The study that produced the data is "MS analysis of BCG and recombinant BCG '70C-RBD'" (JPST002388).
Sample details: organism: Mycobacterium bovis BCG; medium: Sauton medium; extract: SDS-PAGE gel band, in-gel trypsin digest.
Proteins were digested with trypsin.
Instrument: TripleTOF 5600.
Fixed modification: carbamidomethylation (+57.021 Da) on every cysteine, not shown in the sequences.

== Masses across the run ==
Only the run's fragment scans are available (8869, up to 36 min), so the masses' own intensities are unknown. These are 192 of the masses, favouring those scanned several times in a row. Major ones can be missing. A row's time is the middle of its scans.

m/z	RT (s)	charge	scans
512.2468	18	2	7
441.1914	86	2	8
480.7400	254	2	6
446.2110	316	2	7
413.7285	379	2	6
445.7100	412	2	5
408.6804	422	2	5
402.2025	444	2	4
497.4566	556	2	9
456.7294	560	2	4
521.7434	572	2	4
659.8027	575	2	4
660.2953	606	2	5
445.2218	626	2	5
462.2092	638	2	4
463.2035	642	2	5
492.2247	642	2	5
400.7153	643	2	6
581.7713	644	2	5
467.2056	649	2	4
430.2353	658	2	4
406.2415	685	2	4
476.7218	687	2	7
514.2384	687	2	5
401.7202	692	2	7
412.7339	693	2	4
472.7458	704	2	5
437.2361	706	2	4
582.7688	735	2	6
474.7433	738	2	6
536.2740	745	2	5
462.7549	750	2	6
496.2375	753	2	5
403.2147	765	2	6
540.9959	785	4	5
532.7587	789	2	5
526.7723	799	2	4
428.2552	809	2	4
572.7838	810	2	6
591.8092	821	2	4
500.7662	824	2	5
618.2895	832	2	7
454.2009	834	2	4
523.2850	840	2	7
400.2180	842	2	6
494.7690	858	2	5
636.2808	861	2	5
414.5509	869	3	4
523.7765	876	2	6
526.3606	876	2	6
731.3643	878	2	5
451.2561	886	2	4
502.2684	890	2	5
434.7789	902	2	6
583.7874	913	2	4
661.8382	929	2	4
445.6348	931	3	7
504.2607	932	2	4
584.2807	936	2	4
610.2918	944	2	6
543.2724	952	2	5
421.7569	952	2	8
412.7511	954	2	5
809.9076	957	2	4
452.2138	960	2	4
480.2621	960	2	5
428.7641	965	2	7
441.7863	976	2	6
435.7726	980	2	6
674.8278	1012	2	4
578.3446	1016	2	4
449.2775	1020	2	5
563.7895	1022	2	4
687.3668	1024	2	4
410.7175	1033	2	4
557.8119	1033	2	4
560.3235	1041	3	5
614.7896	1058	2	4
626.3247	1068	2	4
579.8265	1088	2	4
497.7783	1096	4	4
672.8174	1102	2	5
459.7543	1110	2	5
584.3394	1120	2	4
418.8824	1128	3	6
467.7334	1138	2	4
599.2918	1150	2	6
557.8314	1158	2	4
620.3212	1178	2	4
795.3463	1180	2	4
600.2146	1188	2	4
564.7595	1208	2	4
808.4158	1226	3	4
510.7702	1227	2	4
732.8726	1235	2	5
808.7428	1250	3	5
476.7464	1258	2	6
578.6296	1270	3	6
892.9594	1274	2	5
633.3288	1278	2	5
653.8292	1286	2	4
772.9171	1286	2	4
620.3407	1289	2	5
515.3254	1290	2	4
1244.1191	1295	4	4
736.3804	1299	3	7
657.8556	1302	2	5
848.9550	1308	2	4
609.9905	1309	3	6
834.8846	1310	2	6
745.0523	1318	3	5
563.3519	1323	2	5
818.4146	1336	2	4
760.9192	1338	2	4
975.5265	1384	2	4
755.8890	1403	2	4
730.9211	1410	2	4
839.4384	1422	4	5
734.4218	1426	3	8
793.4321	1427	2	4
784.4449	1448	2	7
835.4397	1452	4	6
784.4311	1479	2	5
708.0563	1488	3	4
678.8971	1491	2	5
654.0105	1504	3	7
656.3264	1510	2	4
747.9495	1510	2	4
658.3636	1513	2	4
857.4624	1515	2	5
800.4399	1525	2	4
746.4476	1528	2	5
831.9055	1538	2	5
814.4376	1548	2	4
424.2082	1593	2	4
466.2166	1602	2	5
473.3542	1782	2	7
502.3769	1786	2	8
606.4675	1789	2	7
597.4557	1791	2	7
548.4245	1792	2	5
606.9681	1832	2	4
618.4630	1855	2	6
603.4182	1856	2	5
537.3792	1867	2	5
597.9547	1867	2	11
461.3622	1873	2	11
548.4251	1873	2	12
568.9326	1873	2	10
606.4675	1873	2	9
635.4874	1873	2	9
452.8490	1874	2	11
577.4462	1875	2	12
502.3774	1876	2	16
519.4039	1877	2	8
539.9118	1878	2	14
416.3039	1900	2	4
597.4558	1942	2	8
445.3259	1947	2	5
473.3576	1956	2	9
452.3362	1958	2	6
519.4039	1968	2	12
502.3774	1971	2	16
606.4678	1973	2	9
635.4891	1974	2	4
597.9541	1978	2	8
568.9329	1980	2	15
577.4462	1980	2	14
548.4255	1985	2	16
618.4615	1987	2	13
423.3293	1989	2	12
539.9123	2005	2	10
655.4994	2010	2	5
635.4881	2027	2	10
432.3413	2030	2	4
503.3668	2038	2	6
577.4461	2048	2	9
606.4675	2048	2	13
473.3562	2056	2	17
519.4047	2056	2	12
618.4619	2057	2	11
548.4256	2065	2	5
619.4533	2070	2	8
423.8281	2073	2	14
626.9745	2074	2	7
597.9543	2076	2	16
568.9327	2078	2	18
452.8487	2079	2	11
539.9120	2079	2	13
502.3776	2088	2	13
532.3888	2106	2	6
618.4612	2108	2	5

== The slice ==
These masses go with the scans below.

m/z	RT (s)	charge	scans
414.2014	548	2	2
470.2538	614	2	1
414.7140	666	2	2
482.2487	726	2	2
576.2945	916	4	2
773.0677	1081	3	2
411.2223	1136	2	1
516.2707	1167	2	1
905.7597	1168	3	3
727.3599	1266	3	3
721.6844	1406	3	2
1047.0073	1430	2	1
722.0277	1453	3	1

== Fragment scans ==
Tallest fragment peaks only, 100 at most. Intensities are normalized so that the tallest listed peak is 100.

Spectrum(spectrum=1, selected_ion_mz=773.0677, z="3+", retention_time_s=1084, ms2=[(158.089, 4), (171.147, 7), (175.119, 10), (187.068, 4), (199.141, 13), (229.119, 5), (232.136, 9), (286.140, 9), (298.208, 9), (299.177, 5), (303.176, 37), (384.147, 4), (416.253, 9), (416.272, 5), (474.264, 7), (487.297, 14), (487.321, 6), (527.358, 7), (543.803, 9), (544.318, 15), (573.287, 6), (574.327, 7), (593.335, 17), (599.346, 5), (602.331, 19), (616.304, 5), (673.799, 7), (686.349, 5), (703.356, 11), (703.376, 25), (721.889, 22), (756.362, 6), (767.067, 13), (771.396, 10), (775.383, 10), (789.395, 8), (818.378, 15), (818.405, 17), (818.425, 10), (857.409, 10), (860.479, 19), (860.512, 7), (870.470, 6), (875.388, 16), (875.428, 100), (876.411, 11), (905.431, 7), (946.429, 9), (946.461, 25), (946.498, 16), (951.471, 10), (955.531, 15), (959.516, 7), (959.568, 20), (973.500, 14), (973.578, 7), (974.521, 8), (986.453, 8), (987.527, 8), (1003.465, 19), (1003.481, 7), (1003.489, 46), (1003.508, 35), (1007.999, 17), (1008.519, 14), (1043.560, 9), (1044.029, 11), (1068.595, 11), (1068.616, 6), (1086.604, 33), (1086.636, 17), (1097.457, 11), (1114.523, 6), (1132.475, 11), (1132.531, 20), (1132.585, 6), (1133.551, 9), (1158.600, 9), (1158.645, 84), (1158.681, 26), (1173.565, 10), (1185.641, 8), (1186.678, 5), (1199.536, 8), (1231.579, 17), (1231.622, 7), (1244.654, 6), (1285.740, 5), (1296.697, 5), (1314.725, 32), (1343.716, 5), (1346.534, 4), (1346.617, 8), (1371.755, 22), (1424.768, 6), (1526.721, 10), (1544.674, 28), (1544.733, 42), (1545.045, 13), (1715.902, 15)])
Peak labels:
* 158.089 = y1-NH3
* 171.147 = a2
* 175.119 = y1
* 199.141 = b2
* 229.119 = internal VE
* 232.136 = y2
* 286.140 = internal VEG
* 298.208 = b3
* 303.176 = y3
* 487.297 = y5
* 527.358 = b5
* 543.803 = b10²⁺
* 593.335 = b11²⁺
* 602.331 = y6
* 616.304 = y13²⁺
* 686.349 = y7-NH3
* 703.376 = y7
* 721.889 = b14²⁺
* 767.067 = precursor-H2O³⁺
* 818.405 = y8
* 857.409 = y9-H2O
* 875.428 = y9
* 946.461 = y10
* 951.471 = b19²⁺
* 986.453 = y11-NH3
* 1003.481 = y11
* 1007.999 = b20²⁺
* 1068.595 = b10-H2O
* 1086.604 = b10
* 1114.523 = y12-H2O
* 1132.531 = y12
* 1231.579 = y13
* 1296.697 = b12-H2O
* 1314.725 = b12
* 1371.755 = b13
* 1424.768 = b14-H2O
* 1715.902 = b17
Best hit: VVVTKDETTIVEGAGDTDAIAGR
Posterior probability: 99%

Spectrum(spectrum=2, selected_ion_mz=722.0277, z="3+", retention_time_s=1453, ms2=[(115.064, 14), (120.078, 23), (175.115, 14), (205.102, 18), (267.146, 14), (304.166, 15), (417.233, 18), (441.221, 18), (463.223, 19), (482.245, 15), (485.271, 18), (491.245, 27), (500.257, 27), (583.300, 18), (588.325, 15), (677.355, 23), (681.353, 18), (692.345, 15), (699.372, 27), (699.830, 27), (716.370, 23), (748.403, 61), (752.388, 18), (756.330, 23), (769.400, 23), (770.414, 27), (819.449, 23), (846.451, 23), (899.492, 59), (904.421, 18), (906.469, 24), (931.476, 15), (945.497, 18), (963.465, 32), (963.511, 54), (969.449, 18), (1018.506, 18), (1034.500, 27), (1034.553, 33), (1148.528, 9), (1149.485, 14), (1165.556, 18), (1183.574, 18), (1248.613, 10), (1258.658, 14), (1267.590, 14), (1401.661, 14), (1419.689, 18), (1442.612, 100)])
Peak labels:
* 304.166 = y2
* 482.245 = y9²⁺
* 583.300 = y11²⁺
* 677.355 = y5
* 681.353 = b7-H2O
* 699.372 = b7
* 748.403 = y6
* 752.388 = b8-H2O
* 770.414 = b8
* 819.449 = y7
* 899.492 = y9-CH4SO
* 906.469 = y8
* 945.497 = y9-H2O
* 963.511 = y9
* 1018.506 = y20²⁺
* 1148.528 = y11-NH3
* 1165.556 = y11
* 1183.574 = b12-H2O
* 1248.613 = y12-H2O
Best hit: QVATDLAAQTMAGSAAM[Oxidation]LLER
Posterior probability: 99%

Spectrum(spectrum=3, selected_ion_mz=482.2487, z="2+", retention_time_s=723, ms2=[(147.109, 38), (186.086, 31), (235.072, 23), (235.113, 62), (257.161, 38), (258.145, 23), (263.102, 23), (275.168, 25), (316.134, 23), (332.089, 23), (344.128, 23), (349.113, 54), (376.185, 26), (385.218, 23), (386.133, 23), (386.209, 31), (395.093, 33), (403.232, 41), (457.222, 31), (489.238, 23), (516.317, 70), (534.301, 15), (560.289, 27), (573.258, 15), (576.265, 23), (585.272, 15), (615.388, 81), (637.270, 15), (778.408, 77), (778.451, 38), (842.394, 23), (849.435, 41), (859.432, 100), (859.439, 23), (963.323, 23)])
Peak labels:
* 186.086 = b2
* 235.072 = internal AM[Dioxidation]
* 257.161 = y2-H2O
* 258.145 = y2-NH3
* 263.102 = internal M[Dioxidation]V
* 275.168 = y2
* 332.089 = b3-NH3
* 349.113 = b3
* 376.185 = internal M[Dioxidation]VL
* 385.218 = y3-H2O
* 386.209 = y3-NH3
* 403.232 = y3
* 516.317 = y4
* 615.388 = y5
* 778.408 = y6
* 849.435 = y7
Best hit: NAM[Dioxidation]VLQQK
Posterior probability: 90%

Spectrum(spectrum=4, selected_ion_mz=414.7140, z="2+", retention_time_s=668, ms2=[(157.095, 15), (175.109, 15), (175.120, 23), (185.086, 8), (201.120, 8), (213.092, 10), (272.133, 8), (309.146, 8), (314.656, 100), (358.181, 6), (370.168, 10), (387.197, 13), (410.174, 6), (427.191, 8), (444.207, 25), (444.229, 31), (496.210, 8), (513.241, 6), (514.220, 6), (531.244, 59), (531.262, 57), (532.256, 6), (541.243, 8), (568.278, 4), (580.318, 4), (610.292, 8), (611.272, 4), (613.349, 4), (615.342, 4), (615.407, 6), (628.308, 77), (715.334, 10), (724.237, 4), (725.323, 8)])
Peak labels:
* 175.120 = y1
* 201.120 = b2
* 272.133 = y2-H2O
* 314.656 = y6²⁺
* 370.168 = y3-NH3
* 387.197 = y3
* 427.191 = y4-NH3
* 444.229 = y4
* 513.241 = y5-H2O
* 514.220 = y5-NH3
* 531.244 = y5
* 610.292 = y6-H2O
* 611.272 = y6-NH3
* 628.308 = y6
* 715.334 = y7
Best hit: LSPSGPDR
Posterior probability: 99%

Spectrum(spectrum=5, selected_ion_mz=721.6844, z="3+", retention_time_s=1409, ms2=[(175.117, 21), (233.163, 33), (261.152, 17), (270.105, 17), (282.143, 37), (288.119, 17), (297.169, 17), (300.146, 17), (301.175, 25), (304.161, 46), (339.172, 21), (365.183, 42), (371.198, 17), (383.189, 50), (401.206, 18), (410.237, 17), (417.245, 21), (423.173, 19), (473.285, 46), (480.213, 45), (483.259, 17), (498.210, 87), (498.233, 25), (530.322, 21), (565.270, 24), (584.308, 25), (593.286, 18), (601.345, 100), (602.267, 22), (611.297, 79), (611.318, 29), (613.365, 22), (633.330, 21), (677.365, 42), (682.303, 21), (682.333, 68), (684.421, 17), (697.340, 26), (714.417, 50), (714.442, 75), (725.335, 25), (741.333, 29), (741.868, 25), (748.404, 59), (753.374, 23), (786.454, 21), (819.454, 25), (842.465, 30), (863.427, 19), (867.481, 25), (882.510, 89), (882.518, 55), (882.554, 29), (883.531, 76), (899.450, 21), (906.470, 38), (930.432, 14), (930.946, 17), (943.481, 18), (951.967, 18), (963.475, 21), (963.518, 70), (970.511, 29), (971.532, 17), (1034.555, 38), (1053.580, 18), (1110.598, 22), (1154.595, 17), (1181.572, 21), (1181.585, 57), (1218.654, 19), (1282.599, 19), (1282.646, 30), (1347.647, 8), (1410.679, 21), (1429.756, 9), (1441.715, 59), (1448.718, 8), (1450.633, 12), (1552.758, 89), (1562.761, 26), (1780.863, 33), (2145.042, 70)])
Compared with scan 2, the neutral mass is about 1.03 Da lighter. The peaks in common include that scan's y2, y5, y6, y7 and y8.
Peak labels:
* 175.117 = y1
* 270.105 = internal ATD-H2O
* 282.143 = b3
* 288.119 = internal ATD
* 304.161 = y2
* 365.183 = b4-H2O
* 383.189 = b4
* 417.245 = y3
* 480.213 = b5-H2O
* 498.210 = b5
* 530.322 = y4
* 593.286 = b6-H2O
* 611.297 = b6
* 613.365 = y5-CH4SO
* 677.365 = y5
* 682.333 = b7
* 697.340 = y13-NH3²⁺
* 748.404 = y6
* 753.374 = b8
* 819.454 = y7
* 842.465 = y8-CH4SO
* 863.427 = b9-H2O
* 906.470 = y8
* 963.475 = y9
* 1181.572 = y11
* 1282.599 = y12
* 1410.679 = y13
* 1552.758 = y15
* 1780.863 = y17
Best hit: [Gln->pyro-Glu]-QVATDLAAQTM[Oxidation]AGSAAM[Oxidation]LLER
Posterior probability: 99%

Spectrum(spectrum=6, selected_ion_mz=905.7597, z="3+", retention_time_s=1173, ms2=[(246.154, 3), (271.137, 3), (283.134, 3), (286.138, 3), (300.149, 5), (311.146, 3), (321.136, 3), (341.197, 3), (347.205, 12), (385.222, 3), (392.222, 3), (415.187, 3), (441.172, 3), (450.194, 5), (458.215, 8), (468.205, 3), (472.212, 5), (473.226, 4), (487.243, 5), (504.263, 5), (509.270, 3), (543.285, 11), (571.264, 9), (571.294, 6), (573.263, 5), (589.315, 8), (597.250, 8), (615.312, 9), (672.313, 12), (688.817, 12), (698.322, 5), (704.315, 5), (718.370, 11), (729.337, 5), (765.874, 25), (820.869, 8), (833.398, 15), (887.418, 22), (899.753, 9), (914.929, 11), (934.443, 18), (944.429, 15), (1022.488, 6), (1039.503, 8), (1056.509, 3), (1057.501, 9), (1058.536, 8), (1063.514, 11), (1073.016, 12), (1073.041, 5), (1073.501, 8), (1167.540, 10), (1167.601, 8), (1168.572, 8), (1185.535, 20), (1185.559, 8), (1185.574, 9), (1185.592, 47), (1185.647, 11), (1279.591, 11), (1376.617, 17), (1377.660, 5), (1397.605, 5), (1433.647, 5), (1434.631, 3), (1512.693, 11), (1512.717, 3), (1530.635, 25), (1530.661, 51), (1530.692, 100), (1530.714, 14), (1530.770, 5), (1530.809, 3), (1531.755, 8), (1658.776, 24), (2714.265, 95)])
Peak labels:
* 246.154 = y2
* 286.138 = internal IDG
* 347.205 = y3
* 415.187 = b4
* 468.205 = internal PGPSE
* 472.212 = b5
* 473.226 = internal EELT
* 571.264 = b6
* 597.250 = internal PGPSEE
* 672.313 = b7
* 688.817 = y12²⁺
* 718.370 = y6
* 729.337 = b8
* 820.869 = y15-H2O²⁺
* 833.398 = y7
* 887.418 = b10
* 899.753 = precursor-H2O³⁺
* 914.929 = y17²⁺
* 934.443 = y8
* 944.429 = b11
* 1022.488 = y20²⁺
* 1039.503 = b12-H2O
* 1057.501 = b12
* 1073.016 = y21²⁺
* 1185.574 = b13
* 1376.617 = y12
* 1433.647 = y13
* 1512.693 = y14-H2O
* 1530.692 = y14
* 1658.776 = y15
Best hit: ADIDGVTGSAGLQPGPSEETDEELTAR
Posterior probability: 99%

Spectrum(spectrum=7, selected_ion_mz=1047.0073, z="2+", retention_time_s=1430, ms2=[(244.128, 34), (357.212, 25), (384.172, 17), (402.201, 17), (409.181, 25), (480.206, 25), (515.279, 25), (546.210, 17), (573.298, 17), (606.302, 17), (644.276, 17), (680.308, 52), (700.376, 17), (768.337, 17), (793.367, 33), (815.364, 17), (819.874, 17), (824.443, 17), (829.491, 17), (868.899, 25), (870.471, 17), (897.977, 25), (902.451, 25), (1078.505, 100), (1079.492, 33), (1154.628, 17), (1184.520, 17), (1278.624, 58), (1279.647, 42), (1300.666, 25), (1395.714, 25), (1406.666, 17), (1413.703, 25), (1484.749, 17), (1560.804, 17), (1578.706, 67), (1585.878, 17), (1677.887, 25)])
Peak labels:
* 244.128 = b3
* 357.212 = b4
* 409.181 = y3
* 480.206 = y4
* 515.279 = b6
* 793.367 = y7
* 868.899 = y17²⁺
* 1078.505 = y10
* 1278.624 = y12
* 1395.714 = b15-H2O
* 1406.666 = y13
* 1413.703 = b15
* 1484.749 = b16
* 1578.706 = y15
Best hit: TAAISAGDQSIGDLIAEAM[Oxidation]DK
Posterior probability: 99%

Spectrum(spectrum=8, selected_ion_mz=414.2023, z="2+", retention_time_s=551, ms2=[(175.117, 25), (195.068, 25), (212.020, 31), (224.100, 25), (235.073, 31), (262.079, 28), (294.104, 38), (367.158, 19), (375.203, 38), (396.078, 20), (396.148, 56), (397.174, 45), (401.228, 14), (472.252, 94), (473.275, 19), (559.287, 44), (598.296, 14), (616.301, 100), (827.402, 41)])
Peak labels:
* 175.117 = y1
* 375.203 = y3
* 472.252 = y4
* 559.287 = y5
* 598.296 = y6-H2O
* 616.301 = y6
* 827.402 = precursor
Best hit: NPGSPAER
Posterior probability: 99%

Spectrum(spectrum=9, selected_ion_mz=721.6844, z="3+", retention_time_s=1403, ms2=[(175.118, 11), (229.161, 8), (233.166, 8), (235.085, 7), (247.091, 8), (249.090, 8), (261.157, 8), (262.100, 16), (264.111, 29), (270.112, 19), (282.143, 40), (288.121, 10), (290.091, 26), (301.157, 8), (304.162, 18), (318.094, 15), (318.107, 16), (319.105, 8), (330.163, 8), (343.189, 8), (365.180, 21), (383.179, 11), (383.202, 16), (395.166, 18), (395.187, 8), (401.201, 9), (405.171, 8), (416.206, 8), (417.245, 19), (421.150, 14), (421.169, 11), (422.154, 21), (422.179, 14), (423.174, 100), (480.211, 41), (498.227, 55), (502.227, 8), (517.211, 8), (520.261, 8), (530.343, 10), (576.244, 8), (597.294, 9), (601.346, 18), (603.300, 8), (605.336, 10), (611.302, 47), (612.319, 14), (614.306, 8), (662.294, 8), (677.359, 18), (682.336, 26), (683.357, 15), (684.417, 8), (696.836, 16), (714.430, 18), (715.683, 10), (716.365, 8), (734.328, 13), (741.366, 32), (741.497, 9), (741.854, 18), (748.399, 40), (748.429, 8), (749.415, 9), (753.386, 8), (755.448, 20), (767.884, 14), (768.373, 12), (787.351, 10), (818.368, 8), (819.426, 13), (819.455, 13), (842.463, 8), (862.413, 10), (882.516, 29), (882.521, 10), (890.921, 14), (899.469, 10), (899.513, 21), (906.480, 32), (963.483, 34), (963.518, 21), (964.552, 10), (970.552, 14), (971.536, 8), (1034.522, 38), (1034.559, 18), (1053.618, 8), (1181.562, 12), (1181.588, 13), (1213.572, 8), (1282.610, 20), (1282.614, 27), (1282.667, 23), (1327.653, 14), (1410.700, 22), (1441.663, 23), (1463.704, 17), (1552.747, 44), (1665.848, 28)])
Same precursor as scan 5 and at about the same time. Recurring here: scan 5's y3, y5, y6, y8, y9, y11, y12 and y15.
Peak labels:
* 175.118 = y1
* 249.090 = internal TM[Oxidation]
* 282.143 = b3
* 288.121 = internal ATD
* 304.162 = y2
* 330.163 = internal TDL
* 365.180 = b4-H2O
* 401.201 = internal ATDL
* 417.245 = y3
* 480.211 = b5-H2O
* 498.227 = b5
* 611.302 = b6
* 677.359 = y5
* 682.336 = b7
* 696.836 = y13-H2O²⁺
* 715.683 = precursor-H2O³⁺
* 741.366 = y14²⁺
* 748.399 = y6
* 753.386 = b8
* 767.884 = y15-H2O²⁺
* 768.373 = y15-NH3²⁺
* 819.426 = y7
* 890.921 = y17²⁺
* 906.480 = y8
* 963.483 = y9
* 1034.522 = y10
* 1181.562 = y11
* 1282.614 = y12
* 1463.704 = y14-H2O
* 1552.747 = y15
* 1665.848 = y16
Best hit: [Gln->pyro-Glu]-QVATDLAAQTM[Oxidation]AGSAAM[Oxidation]LLER
Posterior probability: 99%

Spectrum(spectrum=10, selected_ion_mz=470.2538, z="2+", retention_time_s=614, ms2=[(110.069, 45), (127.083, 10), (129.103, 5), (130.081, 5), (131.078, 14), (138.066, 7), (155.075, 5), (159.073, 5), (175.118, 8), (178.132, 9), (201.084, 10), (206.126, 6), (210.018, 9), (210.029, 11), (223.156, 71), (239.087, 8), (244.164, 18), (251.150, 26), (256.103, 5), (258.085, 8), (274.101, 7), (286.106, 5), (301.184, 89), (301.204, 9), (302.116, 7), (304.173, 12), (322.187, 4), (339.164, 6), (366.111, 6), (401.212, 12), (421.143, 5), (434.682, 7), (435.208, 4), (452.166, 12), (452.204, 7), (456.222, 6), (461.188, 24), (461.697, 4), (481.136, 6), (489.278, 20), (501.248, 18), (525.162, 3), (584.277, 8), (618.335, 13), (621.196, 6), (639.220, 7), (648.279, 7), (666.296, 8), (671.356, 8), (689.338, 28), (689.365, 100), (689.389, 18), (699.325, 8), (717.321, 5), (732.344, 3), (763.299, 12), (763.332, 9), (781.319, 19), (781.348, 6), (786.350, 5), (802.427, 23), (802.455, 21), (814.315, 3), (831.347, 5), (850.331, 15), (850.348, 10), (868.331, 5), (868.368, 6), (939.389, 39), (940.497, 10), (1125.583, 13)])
Peak labels:
* 110.069 = immonium H
* 175.118 = y1
* 223.156 = a2
* 251.150 = b2
* 304.173 = b3-H2O
* 322.187 = b3
* 401.212 = y4-NH3
* 489.278 = y5
* 671.356 = y7-H2O
* 689.365 = y7
* 802.455 = y8
Best hit: HIAEASGVR
Posterior probability: 98%

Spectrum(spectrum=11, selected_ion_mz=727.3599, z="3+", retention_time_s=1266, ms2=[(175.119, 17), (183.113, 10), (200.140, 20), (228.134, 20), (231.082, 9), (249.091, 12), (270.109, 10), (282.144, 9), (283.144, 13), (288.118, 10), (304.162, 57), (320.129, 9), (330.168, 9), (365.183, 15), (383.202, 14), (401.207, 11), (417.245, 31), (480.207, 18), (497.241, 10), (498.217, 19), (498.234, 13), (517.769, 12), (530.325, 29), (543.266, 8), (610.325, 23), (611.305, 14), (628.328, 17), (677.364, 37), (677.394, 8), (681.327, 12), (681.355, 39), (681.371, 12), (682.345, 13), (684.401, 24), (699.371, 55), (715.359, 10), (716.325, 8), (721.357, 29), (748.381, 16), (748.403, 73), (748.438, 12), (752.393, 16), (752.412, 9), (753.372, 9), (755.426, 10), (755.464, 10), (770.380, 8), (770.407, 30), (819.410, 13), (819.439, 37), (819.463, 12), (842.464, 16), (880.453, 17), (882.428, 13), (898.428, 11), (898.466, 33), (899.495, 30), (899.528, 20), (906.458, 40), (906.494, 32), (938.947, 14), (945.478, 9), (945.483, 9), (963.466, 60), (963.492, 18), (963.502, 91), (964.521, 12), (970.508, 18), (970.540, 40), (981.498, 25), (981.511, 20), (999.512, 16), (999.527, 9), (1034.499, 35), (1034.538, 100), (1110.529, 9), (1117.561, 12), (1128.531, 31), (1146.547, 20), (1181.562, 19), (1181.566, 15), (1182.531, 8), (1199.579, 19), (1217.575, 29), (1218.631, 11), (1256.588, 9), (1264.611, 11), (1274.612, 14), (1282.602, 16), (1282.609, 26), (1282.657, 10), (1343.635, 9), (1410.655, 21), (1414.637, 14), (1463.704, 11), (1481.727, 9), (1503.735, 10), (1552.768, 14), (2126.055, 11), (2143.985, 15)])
Relative to scan 2, this peptide measures about 16.00 Da heavier. Shared peaks include scan 2's b7, b8, y2, y5, y6, y7, y8 and y9. Moved by the same mass: that scan's y11 to 1181.566.
Peak labels:
* 175.119 = y1
* 200.140 = a2
* 228.134 = b2
* 249.091 = internal TM[Oxidation]
* 270.109 = internal ATD-H2O
* 282.144 = b3-NH3
* 288.118 = internal ATD
* 304.162 = y2
* 320.129 = internal TM[Oxidation]A
* 330.168 = internal TDL
* 417.245 = y3
* 497.241 = b5-H2O
* 498.217 = b5-NH3
* 517.769 = y10²⁺
* 530.325 = y4
* 610.325 = b6-H2O
* 611.305 = b6-NH3
* 628.328 = b6
* 677.364 = y5
* 681.355 = b7-H2O
* 682.345 = b7-NH3
* 684.401 = y6-CH4SO
* 699.371 = b7
* 721.357 = precursor-H2O³⁺
* 748.403 = y6
* 752.393 = b8-H2O
* 753.372 = b8-NH3
* 770.407 = b8
* 819.439 = y7
* 880.453 = b9-H2O
* 882.428 = y17-NH3²⁺
* 898.466 = b9
* 899.495 = y9-CH4SO
* 906.458 = y8
* 945.483 = y9-H2O
* 963.492 = y9
* 981.498 = b10-H2O
* 999.512 = b10
* 1034.538 = y10
* 1117.561 = y11-CH4SO
* 1128.531 = b11-H2O
* 1146.547 = b11
* 1181.566 = y11
* 1199.579 = b12-H2O
* 1217.575 = b12
* 1256.588 = b13-H2O
* 1264.611 = y12-H2O
* 1274.612 = b13
* 1282.609 = y12
* 1343.635 = b14-H2O
* 1410.655 = y13
* 1414.637 = b15-H2O
* 1463.704 = y14-H2O
* 1481.727 = y14
* 1503.735 = b16
* 1552.768 = y15
Best hit: QVATDLAAQTM[Oxidation]AGSAAM[Oxidation]LLER
Posterior probability: 99%

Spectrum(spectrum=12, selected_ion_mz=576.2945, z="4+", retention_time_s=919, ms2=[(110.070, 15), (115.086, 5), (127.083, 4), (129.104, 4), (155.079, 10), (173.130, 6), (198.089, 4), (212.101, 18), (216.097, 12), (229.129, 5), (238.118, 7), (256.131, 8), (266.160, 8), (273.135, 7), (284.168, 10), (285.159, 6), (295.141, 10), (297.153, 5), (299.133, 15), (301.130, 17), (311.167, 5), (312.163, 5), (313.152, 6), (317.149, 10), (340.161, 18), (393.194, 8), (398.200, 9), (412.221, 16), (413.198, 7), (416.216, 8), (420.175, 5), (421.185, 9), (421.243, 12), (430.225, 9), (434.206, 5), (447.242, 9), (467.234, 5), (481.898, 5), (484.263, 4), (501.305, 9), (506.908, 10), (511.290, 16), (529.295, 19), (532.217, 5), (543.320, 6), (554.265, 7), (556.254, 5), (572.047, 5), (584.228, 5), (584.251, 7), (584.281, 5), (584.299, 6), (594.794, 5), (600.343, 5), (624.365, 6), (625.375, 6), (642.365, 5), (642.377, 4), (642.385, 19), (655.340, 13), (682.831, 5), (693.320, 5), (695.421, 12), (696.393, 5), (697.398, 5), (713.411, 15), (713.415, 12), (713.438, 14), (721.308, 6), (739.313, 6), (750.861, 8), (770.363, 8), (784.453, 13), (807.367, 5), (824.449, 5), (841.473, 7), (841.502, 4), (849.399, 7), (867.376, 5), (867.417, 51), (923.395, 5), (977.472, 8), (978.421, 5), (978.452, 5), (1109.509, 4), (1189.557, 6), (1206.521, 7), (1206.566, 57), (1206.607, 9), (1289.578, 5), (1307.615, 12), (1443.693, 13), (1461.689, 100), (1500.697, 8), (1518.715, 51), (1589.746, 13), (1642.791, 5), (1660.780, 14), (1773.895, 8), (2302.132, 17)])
Peak labels:
* 110.070 = immonium H
* 129.104 = y1-H2O
* 173.130 = a2
* 198.089 = internal TN-H2O
* 212.101 = internal PN
* 216.097 = internal TN
* 238.118 = internal PGT-H2O
* 256.131 = internal PGT
* 266.160 = y2-H2O
* 273.135 = internal HY-CO
* 284.168 = y2
* 295.141 = internal TPN-H2O
* 297.153 = b3-H2O
* 301.130 = internal HY
* 313.152 = internal TPN
* 340.161 = internal PNQ
* 398.200 = b4-H2O
* 416.216 = b4
* 421.185 = internal PDAH
* 434.206 = y7²⁺
* 447.242 = y3
* 501.305 = a5
* 506.908 = y14³⁺
* 511.290 = b5-H2O
* 529.295 = b5
* 554.265 = y16³⁺
* 572.047 = precursor-NH3⁴⁺
* 584.251 = internal PDAHY
* 584.299 = y4
* 624.365 = b6-H2O
* 642.385 = b6
* 655.340 = y5
* 682.831 = y12²⁺
* 695.421 = b7-H2O
* 696.393 = b7-NH3
* 713.415 = b7
* 721.308 = internal PDAHYH
* 750.861 = y14-H2O²⁺
* 770.363 = y6
* 784.453 = b8
* 824.449 = b9-NH3
* 841.473 = b9
* 849.399 = y7-H2O
* 867.417 = y7
* 977.472 = y8-H2O
* 978.452 = y8-NH3
* 1109.509 = y9
* 1189.557 = y10-NH3
* 1206.566 = y10
* 1289.578 = y11-H2O
* 1307.615 = y11
* 1443.693 = y13-H2O
* 1461.689 = y13
* 1500.697 = y14-H2O
* 1518.715 = y14
* 1589.746 = y15
* 1642.791 = y16-H2O
* 1660.780 = y16
* 1773.895 = y17
Best hit: VTNTLIAAGPGTPNQPDAHYHK
Posterior probability: 99%

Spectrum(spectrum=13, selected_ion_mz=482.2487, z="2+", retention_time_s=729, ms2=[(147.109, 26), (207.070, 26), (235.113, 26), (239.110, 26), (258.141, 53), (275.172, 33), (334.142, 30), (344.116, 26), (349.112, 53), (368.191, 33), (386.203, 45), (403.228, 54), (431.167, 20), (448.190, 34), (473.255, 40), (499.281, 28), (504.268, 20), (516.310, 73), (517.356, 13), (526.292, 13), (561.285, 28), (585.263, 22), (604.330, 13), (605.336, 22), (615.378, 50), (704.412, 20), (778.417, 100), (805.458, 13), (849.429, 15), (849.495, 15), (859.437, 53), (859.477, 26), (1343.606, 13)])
The same precursor as scan 3 and at about the same time. Shared peaks include scan 3's b3, y2, y3, y4, y5, y6 and y7.
Peak labels:
* 258.141 = y2-NH3
* 275.172 = y2
* 334.142 = internal AM[Dioxidation]V
* 349.112 = b3
* 386.203 = y3-NH3
* 403.228 = y3
* 431.167 = b4-NH3
* 448.190 = b4
* 499.281 = y4-NH3
* 516.310 = y4
* 615.378 = y5
* 778.417 = y6
* 849.429 = y7
Best hit: NAM[Dioxidation]VLQQK
Posterior probability: 90%

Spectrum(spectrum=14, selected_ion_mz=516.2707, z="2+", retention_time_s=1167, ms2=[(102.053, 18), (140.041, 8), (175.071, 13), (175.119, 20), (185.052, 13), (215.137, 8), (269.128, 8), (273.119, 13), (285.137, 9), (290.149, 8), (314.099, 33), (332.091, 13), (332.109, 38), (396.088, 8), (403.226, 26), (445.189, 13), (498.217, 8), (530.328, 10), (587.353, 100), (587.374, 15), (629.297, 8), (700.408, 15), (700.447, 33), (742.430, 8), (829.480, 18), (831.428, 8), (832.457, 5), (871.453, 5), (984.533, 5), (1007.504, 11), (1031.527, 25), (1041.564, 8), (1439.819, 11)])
Peak labels:
* 175.071 = a2
* 175.119 = y1
* 185.052 = b2-H2O
* 273.119 = y2-NH3
* 290.149 = y2
* 314.099 = b3-H2O
* 332.109 = b3
* 403.226 = y3
* 445.189 = b4
* 498.217 = b5-H2O
* 587.353 = y5
* 700.447 = y6
* 829.480 = y7
Best hit: DSEIAILDR
Posterior probability: 99%

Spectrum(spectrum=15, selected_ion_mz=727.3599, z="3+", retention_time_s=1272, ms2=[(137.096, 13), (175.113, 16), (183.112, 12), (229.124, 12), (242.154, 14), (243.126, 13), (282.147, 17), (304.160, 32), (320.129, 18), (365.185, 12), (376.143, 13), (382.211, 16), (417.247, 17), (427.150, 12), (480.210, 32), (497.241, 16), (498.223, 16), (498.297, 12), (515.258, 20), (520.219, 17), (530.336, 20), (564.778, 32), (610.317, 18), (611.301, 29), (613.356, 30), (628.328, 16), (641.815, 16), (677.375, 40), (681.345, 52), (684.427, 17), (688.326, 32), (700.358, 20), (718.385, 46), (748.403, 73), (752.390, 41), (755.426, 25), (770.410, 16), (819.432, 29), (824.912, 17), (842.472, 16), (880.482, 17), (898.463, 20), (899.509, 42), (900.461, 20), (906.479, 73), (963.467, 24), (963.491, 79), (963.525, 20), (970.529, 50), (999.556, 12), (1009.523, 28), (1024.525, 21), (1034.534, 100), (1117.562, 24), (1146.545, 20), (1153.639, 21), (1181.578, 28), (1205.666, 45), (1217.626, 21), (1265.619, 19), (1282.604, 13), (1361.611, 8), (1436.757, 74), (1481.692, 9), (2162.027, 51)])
The same precursor as scan 11 and at about the same time. Recurring here: scan 11's y5, y6, y7, y8, y9, y10, y11 and y12.
Peak labels:
* 282.147 = b3-NH3
* 304.160 = y2
* 320.129 = internal TM[Oxidation]A
* 382.211 = b4-H2O
* 417.247 = y3
* 497.241 = b5-H2O
* 498.223 = b5-NH3
* 530.336 = y4
* 610.317 = b6-H2O
* 611.301 = b6-NH3
* 628.328 = b6
* 641.815 = y12²⁺
* 677.375 = y5
* 681.345 = b7-H2O
* 748.403 = y6
* 752.390 = b8-H2O
* 770.410 = b8
* 819.432 = y7
* 824.912 = y16-NH3²⁺
* 842.472 = y8-CH4SO
* 898.463 = b9
* 906.479 = y8
* 963.491 = y9
* 970.529 = y10-CH4SO
* 1034.534 = y10
* 1117.562 = y11-CH4SO
* 1146.545 = b11
* 1181.578 = y11
* 1282.604 = y12
* 1361.611 = b14
* 1481.692 = y14
Best hit: QVATDLAAQTM[Oxidation]AGSAAM[Oxidation]LLER
Posterior probability: 99%

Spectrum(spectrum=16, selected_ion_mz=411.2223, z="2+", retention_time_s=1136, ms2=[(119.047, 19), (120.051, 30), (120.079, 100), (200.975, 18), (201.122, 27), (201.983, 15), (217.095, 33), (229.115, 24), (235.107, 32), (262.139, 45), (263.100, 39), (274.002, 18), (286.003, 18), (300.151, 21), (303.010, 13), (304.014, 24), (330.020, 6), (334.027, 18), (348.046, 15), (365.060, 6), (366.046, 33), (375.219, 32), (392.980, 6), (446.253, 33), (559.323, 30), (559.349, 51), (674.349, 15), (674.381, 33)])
Peak labels:
* 120.079 = immonium F
* 201.122 = internal DL-CO
* 229.115 = internal DL
* 235.107 = a2
* 262.139 = y2
* 263.100 = b2
* 300.151 = internal DLA
* 375.219 = y3
* 446.253 = y4
* 559.349 = y5
* 674.381 = y6
Best hit: FDLALDK
Posterior probability: 99%

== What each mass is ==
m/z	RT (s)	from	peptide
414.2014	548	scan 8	NPGSPAER
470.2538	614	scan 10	HIAEASGVR
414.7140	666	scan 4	LSPSGPDR
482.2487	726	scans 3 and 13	NAM[Dioxidation]VLQQK
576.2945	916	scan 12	VTNTLIAAGPGTPNQPDAHYHK
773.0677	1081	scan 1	VVVTKDETTIVEGAGDTDAIAGR
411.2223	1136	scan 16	FDLALDK
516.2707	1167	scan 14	DSEIAILDR
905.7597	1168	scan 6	ADIDGVTGSAGLQPGPSEETDEELTAR
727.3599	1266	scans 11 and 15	QVATDLAAQTM[Oxidation]AGSAAM[Oxidation]LLER
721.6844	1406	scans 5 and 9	[Gln->pyro-Glu]-QVATDLAAQTM[Oxidation]AGSAAM[Oxidation]LLER
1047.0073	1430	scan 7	TAAISAGDQSIGDLIAEAM[Oxidation]DK
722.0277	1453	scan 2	QVATDLAAQTMAGSAAM[Oxidation]LLER